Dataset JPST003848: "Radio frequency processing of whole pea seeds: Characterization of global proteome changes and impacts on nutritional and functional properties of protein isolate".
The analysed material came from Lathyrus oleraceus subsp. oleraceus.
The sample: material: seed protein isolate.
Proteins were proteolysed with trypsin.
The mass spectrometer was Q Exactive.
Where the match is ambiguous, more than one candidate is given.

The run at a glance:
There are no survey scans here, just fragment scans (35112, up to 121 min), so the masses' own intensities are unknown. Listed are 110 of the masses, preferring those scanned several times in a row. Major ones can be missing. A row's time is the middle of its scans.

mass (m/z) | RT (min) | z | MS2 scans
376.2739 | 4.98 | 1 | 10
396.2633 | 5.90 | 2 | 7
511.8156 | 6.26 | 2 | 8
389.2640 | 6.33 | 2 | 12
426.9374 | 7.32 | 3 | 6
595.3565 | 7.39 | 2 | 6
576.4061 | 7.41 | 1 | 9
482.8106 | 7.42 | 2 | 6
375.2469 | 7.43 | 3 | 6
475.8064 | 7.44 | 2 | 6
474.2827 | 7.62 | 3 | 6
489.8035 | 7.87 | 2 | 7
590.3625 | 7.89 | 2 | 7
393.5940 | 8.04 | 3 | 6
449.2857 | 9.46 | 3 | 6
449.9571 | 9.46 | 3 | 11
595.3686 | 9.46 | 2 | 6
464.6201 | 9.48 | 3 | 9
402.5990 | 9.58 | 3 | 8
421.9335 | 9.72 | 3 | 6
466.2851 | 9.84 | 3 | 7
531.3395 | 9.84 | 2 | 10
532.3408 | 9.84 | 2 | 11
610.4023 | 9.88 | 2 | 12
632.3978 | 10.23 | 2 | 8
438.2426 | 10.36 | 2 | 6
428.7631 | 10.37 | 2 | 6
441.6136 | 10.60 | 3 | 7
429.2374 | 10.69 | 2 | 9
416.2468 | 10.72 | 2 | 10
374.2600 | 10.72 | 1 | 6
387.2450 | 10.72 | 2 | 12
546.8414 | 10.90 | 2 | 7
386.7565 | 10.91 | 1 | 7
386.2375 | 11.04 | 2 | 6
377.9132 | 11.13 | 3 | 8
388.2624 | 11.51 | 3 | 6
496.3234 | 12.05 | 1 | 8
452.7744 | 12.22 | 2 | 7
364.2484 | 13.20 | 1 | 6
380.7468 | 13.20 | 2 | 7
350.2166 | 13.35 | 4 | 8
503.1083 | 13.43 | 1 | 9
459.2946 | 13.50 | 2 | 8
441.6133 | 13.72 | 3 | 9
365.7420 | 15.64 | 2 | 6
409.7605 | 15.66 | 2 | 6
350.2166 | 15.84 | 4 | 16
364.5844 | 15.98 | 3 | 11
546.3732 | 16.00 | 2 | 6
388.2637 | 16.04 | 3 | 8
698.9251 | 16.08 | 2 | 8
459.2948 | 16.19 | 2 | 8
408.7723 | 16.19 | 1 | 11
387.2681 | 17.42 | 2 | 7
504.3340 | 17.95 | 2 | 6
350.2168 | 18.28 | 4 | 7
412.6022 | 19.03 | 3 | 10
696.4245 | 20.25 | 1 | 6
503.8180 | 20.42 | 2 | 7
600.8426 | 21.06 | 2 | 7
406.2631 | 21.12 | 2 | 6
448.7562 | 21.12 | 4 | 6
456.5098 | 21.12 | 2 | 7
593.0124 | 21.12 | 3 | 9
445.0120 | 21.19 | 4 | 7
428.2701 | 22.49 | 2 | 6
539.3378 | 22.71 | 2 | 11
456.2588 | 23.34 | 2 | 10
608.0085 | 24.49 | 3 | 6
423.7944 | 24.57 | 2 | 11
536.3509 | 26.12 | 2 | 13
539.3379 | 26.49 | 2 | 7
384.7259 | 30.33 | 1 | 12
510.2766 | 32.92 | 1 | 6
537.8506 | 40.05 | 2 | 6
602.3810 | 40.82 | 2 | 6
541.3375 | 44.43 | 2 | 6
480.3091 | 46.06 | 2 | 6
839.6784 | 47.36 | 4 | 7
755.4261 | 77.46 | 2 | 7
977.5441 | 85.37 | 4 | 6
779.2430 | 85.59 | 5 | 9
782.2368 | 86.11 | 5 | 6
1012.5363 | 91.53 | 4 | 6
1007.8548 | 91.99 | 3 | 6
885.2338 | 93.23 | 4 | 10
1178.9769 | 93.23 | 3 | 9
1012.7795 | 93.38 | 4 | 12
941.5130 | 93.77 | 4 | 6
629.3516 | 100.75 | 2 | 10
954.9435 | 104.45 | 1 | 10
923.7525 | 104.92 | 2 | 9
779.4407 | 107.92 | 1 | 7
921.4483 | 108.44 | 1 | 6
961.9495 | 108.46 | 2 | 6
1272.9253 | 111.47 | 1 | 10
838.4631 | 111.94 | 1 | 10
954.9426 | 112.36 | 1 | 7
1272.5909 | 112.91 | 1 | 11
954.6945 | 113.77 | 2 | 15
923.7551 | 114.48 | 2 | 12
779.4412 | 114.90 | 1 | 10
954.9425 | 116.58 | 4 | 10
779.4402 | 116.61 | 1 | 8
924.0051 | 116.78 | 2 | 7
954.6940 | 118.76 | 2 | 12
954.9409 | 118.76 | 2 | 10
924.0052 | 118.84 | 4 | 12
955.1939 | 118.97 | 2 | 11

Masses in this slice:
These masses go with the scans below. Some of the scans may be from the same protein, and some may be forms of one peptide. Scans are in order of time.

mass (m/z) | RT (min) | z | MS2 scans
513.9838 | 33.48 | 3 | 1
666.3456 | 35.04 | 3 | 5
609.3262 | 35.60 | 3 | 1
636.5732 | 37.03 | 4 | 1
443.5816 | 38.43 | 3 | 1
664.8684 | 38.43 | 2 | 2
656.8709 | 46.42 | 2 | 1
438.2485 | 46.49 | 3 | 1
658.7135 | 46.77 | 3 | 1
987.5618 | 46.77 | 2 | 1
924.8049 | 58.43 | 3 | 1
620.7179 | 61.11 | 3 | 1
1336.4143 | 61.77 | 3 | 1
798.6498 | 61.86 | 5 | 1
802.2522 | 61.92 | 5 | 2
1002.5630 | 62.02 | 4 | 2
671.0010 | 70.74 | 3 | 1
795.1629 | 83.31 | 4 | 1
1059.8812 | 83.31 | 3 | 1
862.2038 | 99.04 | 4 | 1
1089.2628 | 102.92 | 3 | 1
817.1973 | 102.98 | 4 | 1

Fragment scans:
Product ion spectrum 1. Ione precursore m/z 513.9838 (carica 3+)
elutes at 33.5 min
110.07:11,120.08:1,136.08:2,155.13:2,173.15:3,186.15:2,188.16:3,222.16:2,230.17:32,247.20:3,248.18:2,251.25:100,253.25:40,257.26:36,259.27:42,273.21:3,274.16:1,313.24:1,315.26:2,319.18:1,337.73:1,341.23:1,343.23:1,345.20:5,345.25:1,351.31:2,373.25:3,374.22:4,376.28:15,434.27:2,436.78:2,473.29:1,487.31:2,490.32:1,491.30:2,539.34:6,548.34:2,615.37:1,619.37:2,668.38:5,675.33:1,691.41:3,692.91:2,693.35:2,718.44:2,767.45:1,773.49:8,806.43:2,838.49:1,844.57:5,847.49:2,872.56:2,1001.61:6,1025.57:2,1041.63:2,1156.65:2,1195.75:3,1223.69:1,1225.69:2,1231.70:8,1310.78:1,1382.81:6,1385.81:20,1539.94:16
Peak identities: y1 +K[+229.1629] = 376.28; y2 +Y = 539.34; y3 +E = 668.38; y4 +V = 767.45; y5 +A = 838.49; y6 +K[+229.1629] = 1195.75; b1 +[+229.1629]-D = 345.20; b3 +K[+229.1629]A = 773.49; b4 +V = 872.56; b4++ = 436.78; b5 +E = 1001.61; a4 = 844.57; precursor = 1539.94; Y immonium = 136.08; whole tag = 230.17
Ranking:
1. [+229.1629]-DK[+229.1629]AVEYK[+229.1629], probability 90%
From: Late embryogenesis abundant protein ECP63-like domain-containing protein (KIW84_062107, A0A9D5A5D8)

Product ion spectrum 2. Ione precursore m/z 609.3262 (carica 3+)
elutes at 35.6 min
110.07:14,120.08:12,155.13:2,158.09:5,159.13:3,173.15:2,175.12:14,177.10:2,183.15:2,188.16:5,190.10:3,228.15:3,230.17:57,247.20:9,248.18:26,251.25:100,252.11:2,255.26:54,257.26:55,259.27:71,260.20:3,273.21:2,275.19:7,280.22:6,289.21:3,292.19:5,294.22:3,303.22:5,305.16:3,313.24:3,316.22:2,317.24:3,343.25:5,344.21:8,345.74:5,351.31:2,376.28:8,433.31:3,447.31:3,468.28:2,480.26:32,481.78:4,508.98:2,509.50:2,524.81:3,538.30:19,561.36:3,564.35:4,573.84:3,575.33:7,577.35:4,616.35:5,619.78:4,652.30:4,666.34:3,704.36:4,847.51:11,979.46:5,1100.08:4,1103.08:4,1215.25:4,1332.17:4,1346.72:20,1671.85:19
Peak identities: y1 +R = 175.12; y4 +TGF = 480.26; y6 +GD = 652.30; y10 = 979.46; b1++ +[+229.1629]-K[+229.1629] = 294.22; b3 +ME = 847.51; b6++ +GGN = 538.30; b8++ +VG = 616.35; b9 +D = 1346.72; y1-NH3 = 158.09; y2-NH3 = 305.16; F immonium = 120.08; whole tag = 230.17
Ranking:
1. [+229.1629]-K[+229.1629]MEGGNVGDTGFR, probability 99%
From: Late embryogenesis abundant protein ECP63-like domain-containing protein (KIW84_062107, A0A9D5A5D8)

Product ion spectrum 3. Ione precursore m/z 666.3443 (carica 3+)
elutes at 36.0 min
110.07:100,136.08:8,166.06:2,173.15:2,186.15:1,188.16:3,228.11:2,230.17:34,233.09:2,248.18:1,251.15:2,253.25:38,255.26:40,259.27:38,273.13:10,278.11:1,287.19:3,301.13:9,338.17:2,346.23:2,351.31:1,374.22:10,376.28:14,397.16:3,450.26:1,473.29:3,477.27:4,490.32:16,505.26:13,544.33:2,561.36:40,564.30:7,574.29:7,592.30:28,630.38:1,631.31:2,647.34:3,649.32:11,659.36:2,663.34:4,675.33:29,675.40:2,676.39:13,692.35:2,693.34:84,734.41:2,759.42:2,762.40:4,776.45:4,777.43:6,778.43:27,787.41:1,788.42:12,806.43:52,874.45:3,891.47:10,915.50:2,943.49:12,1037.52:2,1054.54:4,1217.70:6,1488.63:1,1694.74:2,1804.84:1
Peak identities: no assignments
Ranking: no reliable match

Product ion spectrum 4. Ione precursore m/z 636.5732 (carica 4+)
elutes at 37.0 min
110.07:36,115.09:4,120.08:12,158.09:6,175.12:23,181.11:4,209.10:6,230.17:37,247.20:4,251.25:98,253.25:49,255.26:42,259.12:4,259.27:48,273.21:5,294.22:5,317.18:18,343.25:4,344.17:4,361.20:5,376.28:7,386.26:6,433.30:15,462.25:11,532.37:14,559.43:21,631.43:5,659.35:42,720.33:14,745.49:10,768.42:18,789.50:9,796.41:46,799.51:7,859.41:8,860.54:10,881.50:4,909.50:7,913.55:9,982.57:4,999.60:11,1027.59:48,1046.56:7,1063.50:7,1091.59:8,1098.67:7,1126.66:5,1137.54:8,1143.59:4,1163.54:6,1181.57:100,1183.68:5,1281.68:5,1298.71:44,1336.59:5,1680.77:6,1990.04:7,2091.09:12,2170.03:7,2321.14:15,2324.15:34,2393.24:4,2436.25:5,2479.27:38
Peak identities: y1 +R = 175.12; y2 +W = 361.20; y3 +T = 462.25; y5 +EE = 720.33; y9 = 1181.57; y15 = 1680.77; b1++ +[+229.1629]-K[+229.1629] = 294.22; b6 = 1091.59; y1-NH3 = 158.09; y2-NH3 = 344.17; y6-NH3 = 859.41; y8-NH3 = 1063.50; y11-NH3 = 1336.59; b3-CH4SO = 799.51; b5-CH4SO = 913.55; b6-CH4SO = 1027.59; b7-CH4SO = 1126.66; b8-CH4SO = 1183.68; b9-CH4SO = 1298.71; a1 = 559.43; F immonium = 120.08; whole tag = 230.17
Ranking:
1. [+229.1629]-K[+229.1629]M[+15.9949]EGGNVGDTGFREETWR, probability 90%
From: Late embryogenesis abundant protein ECP63-like domain-containing protein (KIW84_062107, A0A9D5A5D8)
Likely interfering peptide: [+229.1629]-LSGGDHIHAGTVVGK[+229.1629], charge 3, m/z 636.04; its peaks: y1 = 376.28; y2 = 433.30; y3 = 532.37; y4 = 631.43; b5 = 659.35; y6 = 789.50; b6 = 796.41; y7 = 860.54; b7 = 909.50; b8 = 1046.56

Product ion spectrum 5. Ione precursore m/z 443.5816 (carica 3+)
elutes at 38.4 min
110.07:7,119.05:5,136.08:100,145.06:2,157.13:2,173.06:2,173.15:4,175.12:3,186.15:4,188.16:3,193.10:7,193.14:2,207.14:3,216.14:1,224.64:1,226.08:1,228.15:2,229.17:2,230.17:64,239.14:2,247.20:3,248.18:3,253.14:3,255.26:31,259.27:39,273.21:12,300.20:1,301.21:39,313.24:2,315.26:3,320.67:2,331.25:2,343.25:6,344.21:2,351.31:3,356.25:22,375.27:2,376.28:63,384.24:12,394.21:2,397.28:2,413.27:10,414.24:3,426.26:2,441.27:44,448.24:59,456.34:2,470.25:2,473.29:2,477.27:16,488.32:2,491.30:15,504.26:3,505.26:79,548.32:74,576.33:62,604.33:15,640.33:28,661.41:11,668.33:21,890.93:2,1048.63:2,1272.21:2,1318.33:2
Peak identities: y1 +K[+229.1629] = 376.28; y2 +D = 491.30; y3 +G = 548.32; y4 +L = 661.41; b1 +[+229.1629]-A = 301.21; b2 +M[+15.9949] = 448.24; b3 +G = 505.26; b4 +Y = 668.33; y2-H2O = 473.29; b2-CH4SO = 384.24; b3-CH4SO = 441.27; b4-CH4SO = 604.33; a1 = 273.21; a3 = 477.27; a4 = 640.33; GD-CO internal = 145.06; GD internal = 173.06; Y immonium = 136.08; whole tag = 230.17
Ranking:
1. [+229.1629]-AM[+15.9949]GYLGDK[+229.1629], probability 99%
From: Late embryogenesis abundant protein ECP63-like domain-containing protein (KIW84_062107, A0A9D5A5D8)

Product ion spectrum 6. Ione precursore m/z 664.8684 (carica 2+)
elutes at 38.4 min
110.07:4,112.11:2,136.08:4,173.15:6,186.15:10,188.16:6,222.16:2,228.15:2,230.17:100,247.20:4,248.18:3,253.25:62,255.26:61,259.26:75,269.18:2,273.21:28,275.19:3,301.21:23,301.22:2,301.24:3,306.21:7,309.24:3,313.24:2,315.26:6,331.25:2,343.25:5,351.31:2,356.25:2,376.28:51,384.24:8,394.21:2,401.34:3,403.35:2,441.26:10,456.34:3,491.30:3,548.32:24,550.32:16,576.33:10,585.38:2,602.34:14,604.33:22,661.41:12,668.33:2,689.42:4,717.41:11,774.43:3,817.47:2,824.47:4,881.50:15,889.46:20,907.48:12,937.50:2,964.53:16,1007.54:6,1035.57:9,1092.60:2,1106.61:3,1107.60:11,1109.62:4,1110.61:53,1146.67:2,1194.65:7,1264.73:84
Same neutral mass as scan 5, at another charge and at about the same time. Recurring here: scan 5's b1, b4, y1, y2, y3 and y4.
Peak identities: y1 +K[+229.1629] = 376.28; y2 +D = 491.30; y3 +G = 548.32; y4 +L = 661.41; y5 +Y = 824.47; y6 +G = 881.50; b1 +[+229.1629]-A = 301.21; b4 +M[+15.9949]GY = 668.33; y7-CH4SO = 964.53; b2-CH4SO = 384.24; b3-CH4SO = 441.26; b4-CH4SO = 604.33; b5-CH4SO = 717.41; b6-CH4SO = 774.43; b7-CH4SO = 889.46; a1 = 273.21; Y immonium = 136.08; whole tag = 230.17
Ranking:
1. [+229.1629]-AM[+15.9949]GYLGDK[+229.1629], probability 99%
From: Late embryogenesis abundant protein ECP63-like domain-containing protein (KIW84_062107, A0A9D5A5D8)

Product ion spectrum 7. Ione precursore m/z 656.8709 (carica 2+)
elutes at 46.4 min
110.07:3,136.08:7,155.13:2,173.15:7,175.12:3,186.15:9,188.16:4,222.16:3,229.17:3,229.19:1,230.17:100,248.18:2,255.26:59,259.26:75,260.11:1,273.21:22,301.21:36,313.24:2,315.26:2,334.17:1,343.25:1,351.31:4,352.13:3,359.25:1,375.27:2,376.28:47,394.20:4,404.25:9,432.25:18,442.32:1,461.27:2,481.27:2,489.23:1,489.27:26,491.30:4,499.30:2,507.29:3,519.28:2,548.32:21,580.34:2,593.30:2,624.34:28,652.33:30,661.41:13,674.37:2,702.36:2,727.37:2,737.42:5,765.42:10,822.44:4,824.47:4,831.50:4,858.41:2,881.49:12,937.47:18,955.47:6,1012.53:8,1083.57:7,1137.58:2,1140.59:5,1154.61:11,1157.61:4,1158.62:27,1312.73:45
Relative to scan 6, the neutral mass is about 15.99 Da lighter. Recurring here: scan 6's b1, y1, y2, y3, y4, y5 and y6. Shifted by that mass: scan 6's b4 to 652.33.
Peak identities: y1 +K[+229.1629] = 376.28; y2 +D = 491.30; y3 +G = 548.32; y4 +L = 661.41; y5 +Y = 824.47; y6 +G = 881.49; y7 +M = 1012.53; b1 +[+229.1629]-A = 301.21; b2 +M = 432.25; b3 +G = 489.27; b4 +Y = 652.33; b5 +L = 765.42; b6 +G = 822.44; b7 +D = 937.47; y1-NH3 = 359.25; a1 = 273.21; a2 = 404.25; a3 = 461.27; a4 = 624.34; a5 = 737.42; precursor = 1312.73; GYL internal = 334.17; MGY internal = 352.13; Y immonium = 136.08; whole tag = 230.17
Ranking:
1. [+229.1629]-AMGYLGDK[+229.1629], probability 99%
From: Late embryogenesis abundant protein ECP63-like domain-containing protein (KIW84_062107, A0A9D5A5D8)

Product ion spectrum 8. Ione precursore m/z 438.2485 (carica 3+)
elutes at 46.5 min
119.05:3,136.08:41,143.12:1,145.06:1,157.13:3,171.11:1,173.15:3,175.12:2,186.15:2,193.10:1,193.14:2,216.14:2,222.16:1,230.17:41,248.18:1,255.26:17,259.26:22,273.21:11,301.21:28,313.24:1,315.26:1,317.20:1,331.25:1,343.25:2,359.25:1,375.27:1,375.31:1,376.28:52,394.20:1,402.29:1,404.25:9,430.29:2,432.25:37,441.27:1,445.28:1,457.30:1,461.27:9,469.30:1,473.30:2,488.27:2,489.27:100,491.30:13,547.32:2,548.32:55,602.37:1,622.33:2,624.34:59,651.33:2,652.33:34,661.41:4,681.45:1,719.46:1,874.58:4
The same neutral mass as scan 7, at another charge and at about the same time. Recurring here: that scan's b1, b2, b3, b4, y1, y2, y3 and y4.
Peak identities: y1 +K[+229.1629] = 376.28; y2 +D = 491.30; y3 +G = 548.32; y4 +L = 661.41; b1 +[+229.1629]-A = 301.21; b2 +M = 432.25; b3 +G = 489.27; b4 +Y = 652.33; y1-NH3 = 359.25; y2-H2O = 473.30; a1 = 273.21; a2 = 404.25; a3 = 461.27; a4 = 624.34; LG-CO internal = 143.12; LG internal = 171.11; Y immonium = 136.08; whole tag = 230.17
Ranking:
1. [+229.1629]-AMGYLGDK[+229.1629], probability 99%
From: Late embryogenesis abundant protein ECP63-like domain-containing protein (KIW84_062107, A0A9D5A5D8)

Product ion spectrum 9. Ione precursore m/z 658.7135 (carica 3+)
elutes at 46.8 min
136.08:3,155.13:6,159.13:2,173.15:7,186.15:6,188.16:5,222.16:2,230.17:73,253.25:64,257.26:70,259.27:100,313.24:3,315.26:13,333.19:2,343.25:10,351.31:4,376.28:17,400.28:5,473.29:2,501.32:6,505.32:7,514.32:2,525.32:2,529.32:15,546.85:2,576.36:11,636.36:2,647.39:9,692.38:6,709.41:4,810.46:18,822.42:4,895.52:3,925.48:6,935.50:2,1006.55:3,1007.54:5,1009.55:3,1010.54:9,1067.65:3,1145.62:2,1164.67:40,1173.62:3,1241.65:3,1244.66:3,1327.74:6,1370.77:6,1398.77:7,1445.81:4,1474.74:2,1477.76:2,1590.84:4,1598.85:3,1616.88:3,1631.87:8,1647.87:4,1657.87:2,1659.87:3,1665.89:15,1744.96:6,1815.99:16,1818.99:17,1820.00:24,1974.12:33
Peak identities: y1 +K[+229.1629] = 376.28; y2 +E = 505.32; y3 +A = 576.36; y4 +A = 647.39; y5 +Y = 810.46; y6 +D = 925.48; y8 +YK[+229.1629] = 1445.81; y10 +GE = 1631.87; b1 +[+229.1629]-L = 343.25; b2 +G = 400.28; b3 +E = 529.32; b4 +Y = 692.38; b5++ +K[+229.1629] = 525.32; b6 +D = 1164.67; b7 +Y = 1327.74; b8 +A = 1398.77; b10 +AE = 1598.85; a1 = 315.26; a3 = 501.32; a8 = 1370.77; precursor = 1974.12; YK[+229.1629]D internal = 636.36; Y immonium = 136.08; whole tag = 230.17
Ranking:
1. [+229.1629]-LGEYK[+229.1629]DYAAEK[+229.1629], probability 99%
From: Late embryogenesis abundant protein ECP63-like domain-containing protein (KIW84_062107, A0A9D5A5D8)

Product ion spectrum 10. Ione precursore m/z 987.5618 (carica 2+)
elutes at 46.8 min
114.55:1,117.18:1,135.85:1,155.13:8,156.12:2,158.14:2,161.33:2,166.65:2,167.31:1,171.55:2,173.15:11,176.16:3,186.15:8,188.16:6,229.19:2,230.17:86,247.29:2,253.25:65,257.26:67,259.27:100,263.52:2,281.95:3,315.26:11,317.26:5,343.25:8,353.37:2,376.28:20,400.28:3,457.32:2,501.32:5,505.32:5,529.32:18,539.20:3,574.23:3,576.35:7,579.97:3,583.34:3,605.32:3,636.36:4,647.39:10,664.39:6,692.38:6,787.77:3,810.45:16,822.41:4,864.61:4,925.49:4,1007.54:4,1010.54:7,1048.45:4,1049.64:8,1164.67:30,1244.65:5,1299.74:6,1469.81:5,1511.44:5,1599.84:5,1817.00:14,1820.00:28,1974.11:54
Same neutral mass as scan 9, at another charge and at about the same time. Shared peaks include scan 9's b4, b6, y1, y2, y3, y4, y5 and y6.
Peak identities: y1 +K[+229.1629] = 376.28; y2 +E = 505.32; y3 +A = 576.35; y4 +A = 647.39; y5 +Y = 810.45; y6 +D = 925.49; b1 +[+229.1629]-L = 343.25; b2 +G = 400.28; b3 +E = 529.32; b4 +Y = 692.38; b5 +K[+229.1629] = 1049.64; b6 +D = 1164.67; b9 +YAA = 1469.81; a1 = 315.26; a3 = 501.32; a4 = 664.39; precursor = 1974.11; YK[+229.1629]D internal = 636.36; whole tag = 230.17
Ranking:
1. [+229.1629]-LGEYK[+229.1629]DYAAEK[+229.1629], probability 99%
From: Late embryogenesis abundant protein ECP63-like domain-containing protein (KIW84_062107, A0A9D5A5D8)

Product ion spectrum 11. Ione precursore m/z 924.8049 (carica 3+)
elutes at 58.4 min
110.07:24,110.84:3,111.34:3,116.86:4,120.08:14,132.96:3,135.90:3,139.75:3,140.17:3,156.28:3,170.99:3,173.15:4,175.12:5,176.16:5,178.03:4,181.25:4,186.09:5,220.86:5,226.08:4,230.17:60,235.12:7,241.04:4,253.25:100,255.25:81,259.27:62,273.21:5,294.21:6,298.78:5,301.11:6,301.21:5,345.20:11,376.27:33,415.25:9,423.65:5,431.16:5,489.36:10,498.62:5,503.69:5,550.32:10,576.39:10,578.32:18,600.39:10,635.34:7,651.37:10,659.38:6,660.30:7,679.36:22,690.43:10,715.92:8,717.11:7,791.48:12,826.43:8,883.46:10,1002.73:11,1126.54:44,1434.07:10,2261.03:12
Peak identities: y1 +K[+229.1629] = 376.27; y2 +L = 489.36; y3 +S = 576.39; y4 +N = 690.43; y5 +T = 791.48; b3 +[+229.1629]-GAG = 415.25; b4 +Y = 578.32; b5 +T = 679.36; b6 +F = 826.43; b7 +G = 883.46; b9 +QD = 1126.54; a4 = 550.32; a5 = 651.37; GQD internal = 301.11; H immonium = 110.07; F immonium = 120.08; whole tag = 230.17
Ranking:
1. [+229.1629]-GAGYTFGQDISEQFNHTNSLK[+229.1629], probability 98%
From: Serine/threonine-protein phosphatase (KIW84_031088, A0A9D4XS81)

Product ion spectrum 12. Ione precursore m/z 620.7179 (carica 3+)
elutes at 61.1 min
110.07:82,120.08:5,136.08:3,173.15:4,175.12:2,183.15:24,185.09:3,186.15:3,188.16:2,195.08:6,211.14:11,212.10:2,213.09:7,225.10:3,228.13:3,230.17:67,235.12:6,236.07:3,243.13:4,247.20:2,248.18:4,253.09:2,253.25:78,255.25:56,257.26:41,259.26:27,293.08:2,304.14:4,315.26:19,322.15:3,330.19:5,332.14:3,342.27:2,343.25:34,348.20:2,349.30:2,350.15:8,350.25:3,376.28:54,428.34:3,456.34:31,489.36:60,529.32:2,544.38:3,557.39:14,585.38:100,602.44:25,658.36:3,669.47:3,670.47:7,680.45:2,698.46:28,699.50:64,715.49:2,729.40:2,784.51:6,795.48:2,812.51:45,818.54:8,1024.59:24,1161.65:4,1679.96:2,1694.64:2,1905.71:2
Peak identities: y1 +K[+229.1629] = 376.28; y2 +I = 489.36; y3 +I = 602.44; y4 +P = 699.50; y4++ = 350.25; b1 +[+229.1629]-I = 343.25; b2 +L = 456.34; b3 +E = 585.38; b4 +I = 698.46; b5 +N = 812.51; b7 +PD = 1024.59; b8 +H = 1161.65; b4-H2O = 680.45; b5-NH3 = 795.48; a1 = 315.26; a2 = 428.34; a3 = 557.39; a4 = 670.47; a5 = 784.51; PI-CO internal = 183.15; PD-CO internal = 185.09; PI internal = 211.14; NP internal = 212.10; PD internal = 213.09; DH-CO internal = 225.10; IN internal = 228.13; HP internal = 235.12; LE internal = 243.13; DH internal = 253.09; HPI internal = 348.20; PDH internal = 350.15; H immonium = 110.07; whole tag = 230.17
Ranking:
1. [+229.1629]-ILEINPDHPIIK[+229.1629], probability 99%
From: Histidine kinase/HSP90-like ATPase domain-containing protein (KIW84_022757, A0A9D4YFN9)

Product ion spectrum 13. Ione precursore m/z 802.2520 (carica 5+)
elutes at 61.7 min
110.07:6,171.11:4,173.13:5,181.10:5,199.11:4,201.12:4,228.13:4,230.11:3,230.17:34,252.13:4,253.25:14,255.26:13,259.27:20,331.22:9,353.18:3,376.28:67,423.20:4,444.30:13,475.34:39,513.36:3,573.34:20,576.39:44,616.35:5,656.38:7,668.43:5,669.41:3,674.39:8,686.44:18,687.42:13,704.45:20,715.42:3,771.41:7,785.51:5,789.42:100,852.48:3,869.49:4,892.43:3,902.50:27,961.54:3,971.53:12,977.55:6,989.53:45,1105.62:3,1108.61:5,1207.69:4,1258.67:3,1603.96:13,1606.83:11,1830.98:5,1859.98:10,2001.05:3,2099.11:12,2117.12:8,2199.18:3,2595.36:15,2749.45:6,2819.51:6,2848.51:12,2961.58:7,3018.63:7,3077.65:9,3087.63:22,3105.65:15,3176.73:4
Peak identities: y1 +K[+229.1629] = 376.28; y2 +V = 475.34; y3 +T = 576.39; y4 +Q = 704.45; b1 +[+229.1629]-T = 331.22; b2 +I = 444.30; b3 +E = 573.34; b4 +T = 674.39; b5 +D = 789.42; b6 +L = 902.50; b7 +S = 989.53; b10 +PTA = 1258.67; b19 = 2595.36; b21 +PG = 2749.45; b22 +V = 2848.51; b23 +I = 2961.58; b24 +G = 3018.63; b25 +S = 3105.65; y4-H2O = 686.44; y4-NH3 = 687.42; y5-H2O = 785.51; b4-H2O = 656.38; b5-H2O = 771.41; b7-H2O = 971.53; b25-H2O = 3087.63; a7 = 961.54; a25 = 3077.65; IG internal = 171.11; LS-CO internal = 173.13; PT-H2O internal = 181.10; PT internal = 199.11; LS internal = 201.12; VQ internal = 228.13; TQ internal = 230.11; EEK[+229.1629] internal = 616.35; VEEK[+229.1629] internal = 715.42; H immonium = 110.07; whole tag = 230.17
Ranking:
1. [+229.1629]-TIETDLSPTATQQQHVEEK[+229.1629]PGVIGSVVQTVK[+229.1629], probability 99%
From: Late embryogenesis abundant protein ECP63-like domain-containing protein (KIW84_062107, A0A9D5A5D8)

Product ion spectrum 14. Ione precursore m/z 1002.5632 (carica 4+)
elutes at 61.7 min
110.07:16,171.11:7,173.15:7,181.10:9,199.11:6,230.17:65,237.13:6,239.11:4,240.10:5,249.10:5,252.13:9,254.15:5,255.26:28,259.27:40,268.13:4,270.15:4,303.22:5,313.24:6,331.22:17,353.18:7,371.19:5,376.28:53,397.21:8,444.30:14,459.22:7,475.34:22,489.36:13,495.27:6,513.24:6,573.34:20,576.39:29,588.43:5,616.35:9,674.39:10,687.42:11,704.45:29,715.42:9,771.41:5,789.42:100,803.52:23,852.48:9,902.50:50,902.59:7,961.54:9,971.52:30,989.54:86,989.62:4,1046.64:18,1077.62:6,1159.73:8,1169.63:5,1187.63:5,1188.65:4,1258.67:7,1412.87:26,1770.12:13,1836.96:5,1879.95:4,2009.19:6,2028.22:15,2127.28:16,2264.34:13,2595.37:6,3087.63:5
Same neutral mass as scan 13, in a different charge state and at about the same time. The peaks in common include that scan's b6, b7, b10, b19, y1, y2, y3 and y4.
Peak identities: y1 +K[+229.1629] = 376.28; y2 +V = 475.34; y3 +T = 576.39; y4 +Q = 704.45; y5 +V = 803.52; y6 +V = 902.59; y7 +S = 989.62; y8 +G = 1046.64; y9 +I = 1159.73; y12 +PGV = 1412.87; y13 +K[+229.1629] = 1770.12; y15 +EE = 2028.22; y16 +V = 2127.28; y17 +H = 2264.34; y29+++ = 1188.65; b1 +[+229.1629]-T = 331.22; b2 +I = 444.30; b3 +E = 573.34; b4 +T = 674.39; b5 +D = 789.42; b6 +L = 902.50; b7 +S = 989.54; b9 +PT = 1187.63; b10 +A = 1258.67; b19 = 2595.37; y4-NH3 = 687.42; b5-H2O = 771.41; b7-H2O = 971.52; b9-H2O = 1169.63; b25-H2O = 3087.63; a1 = 303.22; a7 = 961.54; IG internal = 171.11; PT-H2O internal = 181.10; PT internal = 199.11; HV internal = 237.13; PTA-H2O internal = 252.13; PGV internal = 254.15; PTA internal = 270.15; PTAT internal = 371.19; EEK[+229.1629] internal = 616.35; VEEK[+229.1629] internal = 715.42; H immonium = 110.07; whole tag = 230.17
Ranking:
1. [+229.1629]-TIETDLSPTATQQQHVEEK[+229.1629]PGVIGSVVQTVK[+229.1629], probability 99%
From: Late embryogenesis abundant protein ECP63-like domain-containing protein (KIW84_062107, A0A9D5A5D8)

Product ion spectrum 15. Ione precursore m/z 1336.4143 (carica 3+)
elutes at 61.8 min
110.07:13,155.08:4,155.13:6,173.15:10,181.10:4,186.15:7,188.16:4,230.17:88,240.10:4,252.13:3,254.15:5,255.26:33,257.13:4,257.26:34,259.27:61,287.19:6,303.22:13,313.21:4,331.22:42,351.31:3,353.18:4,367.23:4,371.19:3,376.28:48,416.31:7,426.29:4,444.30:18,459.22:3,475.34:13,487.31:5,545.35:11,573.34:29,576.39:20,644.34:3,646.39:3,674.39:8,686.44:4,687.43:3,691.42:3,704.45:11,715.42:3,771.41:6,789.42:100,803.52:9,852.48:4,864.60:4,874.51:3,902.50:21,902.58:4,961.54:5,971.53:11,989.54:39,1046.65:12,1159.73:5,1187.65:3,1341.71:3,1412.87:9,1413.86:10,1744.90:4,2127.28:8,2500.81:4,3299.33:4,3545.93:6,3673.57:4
Same neutral mass as scan 13, at another charge and at about the same time. Shared peaks include that scan's b4, b5, b6, b7, y1, y2, y3 and y4.
Peak identities: y1 +K[+229.1629] = 376.28; y2 +V = 475.34; y3 +T = 576.39; y4 +Q = 704.45; y5 +V = 803.52; y6 +V = 902.58; y8 +GS = 1046.65; y9 +I = 1159.73; y12 +PGV = 1412.87; y16 = 2127.28; b1 +[+229.1629]-T = 331.22; b2 +I = 444.30; b3 +E = 573.34; b4 +T = 674.39; b5 +D = 789.42; b6 +L = 902.50; b7 +S = 989.54; y4-H2O = 686.44; y4-NH3 = 687.43; y29-H2O = 3545.93; b2-H2O = 426.29; b5-H2O = 771.41; b7-H2O = 971.53; b11-H2O = 1341.71; a1 = 303.22; a2 = 416.31; a3 = 545.35; a4 = 646.39; a6 = 874.51; a7 = 961.54; PG internal = 155.08; PGV internal = 254.15; QQ internal = 257.13; PGVI internal = 367.23; PTAT internal = 371.19; EK[+229.1629] internal = 487.31; VEEK[+229.1629] internal = 715.42; H immonium = 110.07; whole tag = 230.17
Ranking:
1. [+229.1629]-TIETDLSPTATQQQHVEEK[+229.1629]PGVIGSVVQTVK[+229.1629], probability 99%
From: Late embryogenesis abundant protein ECP63-like domain-containing protein (KIW84_062107, A0A9D5A5D8)

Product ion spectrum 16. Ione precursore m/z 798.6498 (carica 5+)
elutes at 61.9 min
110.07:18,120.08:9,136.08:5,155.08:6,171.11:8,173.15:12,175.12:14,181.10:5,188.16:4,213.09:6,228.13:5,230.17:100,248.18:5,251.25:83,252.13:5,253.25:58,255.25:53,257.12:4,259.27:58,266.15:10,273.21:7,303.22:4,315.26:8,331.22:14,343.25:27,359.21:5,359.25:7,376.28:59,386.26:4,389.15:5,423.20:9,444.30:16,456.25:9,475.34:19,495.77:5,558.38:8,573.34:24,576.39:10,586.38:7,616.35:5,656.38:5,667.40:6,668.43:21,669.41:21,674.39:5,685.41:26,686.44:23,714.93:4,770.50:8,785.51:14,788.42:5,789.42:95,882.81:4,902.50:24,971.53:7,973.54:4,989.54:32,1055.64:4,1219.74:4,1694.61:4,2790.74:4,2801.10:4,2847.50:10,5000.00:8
Peak identities: y1 +K[+229.1629] = 376.28; y2 +V = 475.34; y3 +T[-18.0106] = 558.38; y4 +Q = 686.44; y5 +V = 785.51; b1 +[+229.1629]-T = 331.22; b2 +I = 444.30; b3 +E = 573.34; b4 +T = 674.39; b5 +D = 789.42; b6 +L = 902.50; b7 +S = 989.54; y1-NH3 = 359.25; y4-H2O = 668.43; y4-NH3 = 669.41; b4-H2O = 656.38; b7-H2O = 971.53; a1 = 303.22; EEK[+229.1629] internal = 616.35; H immonium = 110.07; whole tag = 230.17
Ranking:
1. [+229.1629]-TIETDLSPTATQQQHVEEK[+229.1629]PGVIGSVVQT[-18.0106]VK[+229.1629], probability 35%
From: Late embryogenesis abundant protein ECP63-like domain-containing protein (KIW84_062107, A0A9D5A5D8), if the peptide is right

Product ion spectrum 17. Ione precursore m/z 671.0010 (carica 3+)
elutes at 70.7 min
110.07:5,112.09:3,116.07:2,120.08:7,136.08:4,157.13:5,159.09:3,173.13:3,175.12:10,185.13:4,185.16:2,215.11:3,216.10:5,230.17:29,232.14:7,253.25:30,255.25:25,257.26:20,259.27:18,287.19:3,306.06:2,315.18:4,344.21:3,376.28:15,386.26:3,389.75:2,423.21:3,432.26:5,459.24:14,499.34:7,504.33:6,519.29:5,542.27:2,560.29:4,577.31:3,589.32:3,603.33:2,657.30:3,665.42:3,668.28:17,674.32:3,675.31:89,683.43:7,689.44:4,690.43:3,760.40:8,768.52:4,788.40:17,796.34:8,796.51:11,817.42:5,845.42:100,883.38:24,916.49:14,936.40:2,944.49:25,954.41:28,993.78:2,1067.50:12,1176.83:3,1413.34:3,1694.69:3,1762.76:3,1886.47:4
Peak identities: y1 +R = 175.12; y2 +G = 232.14; y4 +SL = 432.26; y5 +S = 519.29; y6 +C[+45.9877] = 668.28; y7 +Q = 796.34; y8 +S = 883.38; y9 +A = 954.41; y10 +I = 1067.50; b1 +[+229.1629]-G = 287.19; b2 +G = 344.21; b3 +D = 459.24; b4 +T = 560.29; b5 +D = 675.31; b6 +L = 788.40; b7 +G = 845.42; b8 +V = 944.49; y2-NH3 = 215.11; y9-H2O = 936.40; b4-H2O = 542.27; b5-H2O = 657.30; a6 = 760.40; a7 = 817.42; a8 = 916.49; IA-CO internal = 157.13; IA internal = 185.13; SQ internal = 216.10; R-NH3 immonium = 112.09; whole tag = 230.17
Ranking:
1. [+229.1629]-GGDTDLGVIASQC[+45.9877]SSLGR, probability 90%
From: ARM repeat superfamily protein (KIW84_075582, A0A9D4VX26)

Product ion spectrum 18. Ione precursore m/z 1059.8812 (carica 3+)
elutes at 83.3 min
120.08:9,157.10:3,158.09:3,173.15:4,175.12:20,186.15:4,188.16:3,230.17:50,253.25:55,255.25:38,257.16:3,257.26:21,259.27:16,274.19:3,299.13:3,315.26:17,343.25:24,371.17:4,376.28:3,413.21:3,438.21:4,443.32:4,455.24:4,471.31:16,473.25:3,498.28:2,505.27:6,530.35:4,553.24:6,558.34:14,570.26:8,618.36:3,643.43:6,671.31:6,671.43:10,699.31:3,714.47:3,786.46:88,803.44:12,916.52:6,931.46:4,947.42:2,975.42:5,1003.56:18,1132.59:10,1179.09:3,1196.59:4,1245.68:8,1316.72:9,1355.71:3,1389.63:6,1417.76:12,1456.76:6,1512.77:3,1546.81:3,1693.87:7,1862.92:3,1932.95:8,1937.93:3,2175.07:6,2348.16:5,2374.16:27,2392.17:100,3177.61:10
Peak identities: y1 +R = 175.12; y2 +V = 274.19; y5 +GSS = 505.27; y6 +I = 618.36; y8 +GQ = 803.44; y9 +L = 916.52; y10 +S = 1003.56; y11 +E = 1132.59; y12 +L = 1245.68; y13 +A = 1316.72; y14 +T = 1417.76; y15 +E = 1546.81; y16 +F = 1693.87; y22 = 2392.17; y22++ = 1196.59; b1 +[+229.1629]-L = 343.25; b2 +Q = 471.31; b3 +S = 558.34; b4 +L = 671.43; b5 +D = 786.46; b10 = 1355.71; b14++ = 931.46; b15 +A = 1932.95; b17 +LE = 2175.07; y1-NH3 = 158.09; y2-NH3 = 257.16; y22-H2O = 2374.16; b19-H2O++ = 1179.09; a1 = 315.26; a2 = 443.32; a3 = 530.35; a4 = 643.43; precursor = 3177.61; PSN internal = 299.13; PSNR internal = 455.24; PSNRD internal = 570.26; PSNRDE internal = 699.31; F immonium = 120.08; whole tag = 230.17
Ranking:
1. [+229.1629]-LQSLDPSNRDEFETALESLGQIGSSVR, probability 99%
From: ARM repeat superfamily protein (KIW84_075582, A0A9D4VX26)

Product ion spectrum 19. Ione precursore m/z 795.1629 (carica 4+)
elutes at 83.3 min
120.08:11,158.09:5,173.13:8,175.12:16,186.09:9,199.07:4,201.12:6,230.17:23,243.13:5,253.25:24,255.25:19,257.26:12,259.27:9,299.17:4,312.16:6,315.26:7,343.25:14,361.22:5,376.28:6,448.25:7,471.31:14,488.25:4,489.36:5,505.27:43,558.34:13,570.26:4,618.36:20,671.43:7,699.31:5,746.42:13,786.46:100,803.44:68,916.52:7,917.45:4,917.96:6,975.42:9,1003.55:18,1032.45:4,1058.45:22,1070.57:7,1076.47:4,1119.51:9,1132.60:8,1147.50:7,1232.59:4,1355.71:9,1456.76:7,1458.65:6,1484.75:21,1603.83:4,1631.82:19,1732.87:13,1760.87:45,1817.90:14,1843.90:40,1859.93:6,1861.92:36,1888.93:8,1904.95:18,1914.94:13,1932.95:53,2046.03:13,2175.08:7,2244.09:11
The same neutral mass as scan 18, at another charge and at about the same time. Shared peaks include that scan's b17, y1, y5, y6, y8, y9, y10 and y11.
Peak identities: y1 +R = 175.12; y3 +SV = 361.22; y4 +S = 448.25; y5 +G = 505.27; y6 +I = 618.36; y7 +Q = 746.42; y8 +G = 803.44; y9 +L = 916.52; y10 +S = 1003.55; y11 +E = 1132.60; b1 +[+229.1629]-L = 343.25; b2 +Q = 471.31; b3 +S = 558.34; b4 +L = 671.43; b5 +D = 786.46; b10 = 1355.71; b11 +E = 1484.75; b12 +F = 1631.82; b13 +E = 1760.87; b14 +T = 1861.92; b15 +A = 1932.95; b16 +L = 2046.03; b17 +E = 2175.08; y1-NH3 = 158.09; y5-NH3 = 488.25; b14-H2O = 1843.90; b15-H2O = 1914.94; b18-H2O = 2244.09; a1 = 315.26; a11 = 1456.76; a12 = 1603.83; a13 = 1732.87; a15 = 1904.95; SL-CO internal = 173.13; GQ internal = 186.09; SL internal = 201.12; LE internal = 243.13; LGQ internal = 299.17; PSNRD internal = 570.26; PSNRDE internal = 699.31; F immonium = 120.08; whole tag = 230.17
Ranking:
1. [+229.1629]-LQSLDPSNRDEFETALESLGQIGSSVR, probability 99%
From: ARM repeat superfamily protein (KIW84_075582, A0A9D4VX26)

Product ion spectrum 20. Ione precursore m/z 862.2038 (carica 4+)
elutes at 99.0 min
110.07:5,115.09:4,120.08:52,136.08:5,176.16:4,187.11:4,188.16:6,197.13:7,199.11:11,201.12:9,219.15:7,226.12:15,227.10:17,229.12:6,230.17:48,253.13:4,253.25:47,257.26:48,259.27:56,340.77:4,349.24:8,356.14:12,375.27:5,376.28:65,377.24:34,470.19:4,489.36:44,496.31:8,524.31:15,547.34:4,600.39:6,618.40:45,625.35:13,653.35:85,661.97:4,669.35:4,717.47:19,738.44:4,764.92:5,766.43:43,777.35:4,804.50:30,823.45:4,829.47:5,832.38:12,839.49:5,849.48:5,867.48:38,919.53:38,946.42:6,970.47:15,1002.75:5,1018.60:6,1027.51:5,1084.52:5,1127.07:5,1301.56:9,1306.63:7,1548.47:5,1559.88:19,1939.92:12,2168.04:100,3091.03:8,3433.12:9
Peak identities: no assignments
Ranking: no reliable match

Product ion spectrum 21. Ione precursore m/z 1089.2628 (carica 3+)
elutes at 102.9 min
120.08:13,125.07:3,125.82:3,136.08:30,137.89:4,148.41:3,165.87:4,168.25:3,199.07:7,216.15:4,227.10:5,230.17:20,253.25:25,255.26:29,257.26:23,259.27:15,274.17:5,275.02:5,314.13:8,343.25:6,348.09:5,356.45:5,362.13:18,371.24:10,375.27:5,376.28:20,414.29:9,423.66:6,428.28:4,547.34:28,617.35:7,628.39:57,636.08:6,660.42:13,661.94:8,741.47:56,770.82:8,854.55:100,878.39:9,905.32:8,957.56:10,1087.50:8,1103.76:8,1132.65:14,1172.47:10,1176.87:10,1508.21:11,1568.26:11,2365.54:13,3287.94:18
Peak identities: y1 +K[+229.1629] = 376.28; y3 +GN = 547.34; y3++ = 274.17; y4 +L = 660.42; y7 +PAE = 957.56; b1 +[+229.1629]-I = 343.25; b2 +A = 414.29; b4 +VD = 628.39; b5 +L = 741.47; b6 +L = 854.55; b8 +YD = 1132.65; PE internal = 227.10; SPE internal = 314.13; F immonium = 120.08; Y immonium = 136.08; whole tag = 230.17
Ranking:
1. [+229.1629]-IAVDLLYDTALISSGFSPESPAELGNK[+229.1629], probability 90%
From: Histidine kinase/HSP90-like ATPase domain-containing protein (KIW84_022757, A0A9D4YFN9)

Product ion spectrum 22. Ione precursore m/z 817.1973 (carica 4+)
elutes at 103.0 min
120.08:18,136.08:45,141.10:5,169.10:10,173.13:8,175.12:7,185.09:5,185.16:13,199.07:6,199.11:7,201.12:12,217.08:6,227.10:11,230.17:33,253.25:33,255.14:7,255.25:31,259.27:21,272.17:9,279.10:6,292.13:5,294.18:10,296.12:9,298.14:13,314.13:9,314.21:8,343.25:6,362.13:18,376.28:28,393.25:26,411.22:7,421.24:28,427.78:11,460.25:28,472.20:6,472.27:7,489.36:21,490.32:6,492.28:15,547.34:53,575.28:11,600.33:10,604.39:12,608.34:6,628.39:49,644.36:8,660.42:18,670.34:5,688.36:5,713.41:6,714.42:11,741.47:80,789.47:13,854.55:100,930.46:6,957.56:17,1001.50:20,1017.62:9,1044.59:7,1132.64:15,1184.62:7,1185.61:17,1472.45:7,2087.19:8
The same neutral mass as scan 21, in a different charge state and at about the same time. Recurring here: that scan's b4, b5, b6, b8, y1, y3, y4 and y7.
Peak identities: y1 +K[+229.1629] = 376.28; y2 +N = 490.32; y3 +G = 547.34; y4 +L = 660.42; y5 +E = 789.47; y7 +PA = 957.56; y8 +S = 1044.59; b1 +[+229.1629]-I = 343.25; b4 +AVD = 628.39; b5 +L = 741.47; b6 +L = 854.55; b7 +Y = 1017.62; b8 +D = 1132.64; PA-CO internal = 141.10; PA internal = 169.10; IS-CO internal = 173.13; SP internal = 185.09; DT-H2O internal = 199.07; PE-CO internal = 199.11; IS internal = 201.12; DT internal = 217.08; PE internal = 227.10; YD internal = 279.10; SGF internal = 292.13; SPE-H2O internal = 296.12; PAE internal = 298.14; SPE internal = 314.13; LIS internal = 314.21; PAEL internal = 411.22; F immonium = 120.08; Y immonium = 136.08; whole tag = 230.17
Ranking:
1. [+229.1629]-IAVDLLYDTALISSGFSPESPAELGNK[+229.1629], probability 99%
From: Histidine kinase/HSP90-like ATPase domain-containing protein (KIW84_022757, A0A9D4YFN9)

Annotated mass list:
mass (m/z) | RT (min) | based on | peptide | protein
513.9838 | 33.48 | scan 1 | [+229.1629]-DK[+229.1629]AVEYK[+229.1629] | Late embryogenesis abundant protein ECP63-like domain-containing protein (A0A9D5A5D8)
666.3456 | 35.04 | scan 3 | no label | -
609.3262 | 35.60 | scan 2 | [+229.1629]-K[+229.1629]MEGGNVGDTGFR | Late embryogenesis abundant protein ECP63-like domain-containing protein (A0A9D5A5D8)
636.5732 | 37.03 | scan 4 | [+229.1629]-K[+229.1629]M[+15.9949]EGGNVGDTGFREETWR | Late embryogenesis abundant protein ECP63-like domain-containing protein (A0A9D5A5D8)
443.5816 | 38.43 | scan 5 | [+229.1629]-AM[+15.9949]GYLGDK[+229.1629] | Late embryogenesis abundant protein ECP63-like domain-containing protein (A0A9D5A5D8)
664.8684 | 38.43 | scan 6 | [+229.1629]-AM[+15.9949]GYLGDK[+229.1629] | Late embryogenesis abundant protein ECP63-like domain-containing protein (A0A9D5A5D8)
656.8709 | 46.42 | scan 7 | [+229.1629]-AMGYLGDK[+229.1629] | Late embryogenesis abundant protein ECP63-like domain-containing protein (A0A9D5A5D8)
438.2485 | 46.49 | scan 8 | [+229.1629]-AMGYLGDK[+229.1629] | Late embryogenesis abundant protein ECP63-like domain-containing protein (A0A9D5A5D8)
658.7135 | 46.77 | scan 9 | [+229.1629]-LGEYK[+229.1629]DYAAEK[+229.1629] | Late embryogenesis abundant protein ECP63-like domain-containing protein (A0A9D5A5D8)
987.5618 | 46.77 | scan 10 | [+229.1629]-LGEYK[+229.1629]DYAAEK[+229.1629] | Late embryogenesis abundant protein ECP63-like domain-containing protein (A0A9D5A5D8)
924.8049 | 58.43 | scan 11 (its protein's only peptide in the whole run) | [+229.1629]-GAGYTFGQDISEQFNHTNSLK[+229.1629] | Serine/threonine-protein phosphatase (A0A9D4XS81) (rests on one peptide)
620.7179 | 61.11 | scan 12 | [+229.1629]-ILEINPDHPIIK[+229.1629] | Histidine kinase/HSP90-like ATPase domain-containing protein (A0A9D4YFN9)
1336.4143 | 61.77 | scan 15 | [+229.1629]-TIETDLSPTATQQQHVEEK[+229.1629]PGVIGSVVQTVK[+229.1629] | Late embryogenesis abundant protein ECP63-like domain-containing protein (A0A9D5A5D8)
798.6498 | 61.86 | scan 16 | [+229.1629]-TIETDLSPTATQQQHVEEK[+229.1629]PGVIGSVVQT[-18.0106]VK[+229.1629] (only a guess) | Late embryogenesis abundant protein ECP63-like domain-containing protein (A0A9D5A5D8), if the peptide is right
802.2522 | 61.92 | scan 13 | [+229.1629]-TIETDLSPTATQQQHVEEK[+229.1629]PGVIGSVVQTVK[+229.1629] | Late embryogenesis abundant protein ECP63-like domain-containing protein (A0A9D5A5D8)
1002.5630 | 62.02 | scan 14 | [+229.1629]-TIETDLSPTATQQQHVEEK[+229.1629]PGVIGSVVQTVK[+229.1629] | Late embryogenesis abundant protein ECP63-like domain-containing protein (A0A9D5A5D8)
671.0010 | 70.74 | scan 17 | [+229.1629]-GGDTDLGVIASQC[+45.9877]SSLGR | ARM repeat superfamily protein (A0A9D4VX26)
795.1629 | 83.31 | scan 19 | [+229.1629]-LQSLDPSNRDEFETALESLGQIGSSVR | ARM repeat superfamily protein (A0A9D4VX26)
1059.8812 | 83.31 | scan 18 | [+229.1629]-LQSLDPSNRDEFETALESLGQIGSSVR | ARM repeat superfamily protein (A0A9D4VX26)
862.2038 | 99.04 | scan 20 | no label | -
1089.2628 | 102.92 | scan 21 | [+229.1629]-IAVDLLYDTALISSGFSPESPAELGNK[+229.1629] | Histidine kinase/HSP90-like ATPase domain-containing protein (A0A9D4YFN9)
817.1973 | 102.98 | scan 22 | [+229.1629]-IAVDLLYDTALISSGFSPESPAELGNK[+229.1629] | Histidine kinase/HSP90-like ATPase domain-containing protein (A0A9D4YFN9)

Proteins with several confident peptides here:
- Scans 1, 2, 4, 5, 6, 7, 8, 9, 10, 13, 14 and 15: 6 peptides of Late embryogenesis abundant protein ECP63-like domain-containing protein (KIW84_062107, A0A9D5A5D8). These scans cover residues 15-45, 195-201, 219-229, 244-251 and 302-319 of its 373 residues. Scan 16 may belong here too.
- Scans 12, 21 and 22: 2 peptides of Histidine kinase/HSP90-like ATPase domain-containing protein (KIW84_022757, A0A9D4YFN9). These scans cover residues 685-696 and 713-739 of its 795 residues.
- Scans 17, 18 and 19: 2 peptides of ARM repeat superfamily protein (KIW84_075582, A0A9D4VX26). These scans cover residues 163-180 and 302-328 of its 527 residues.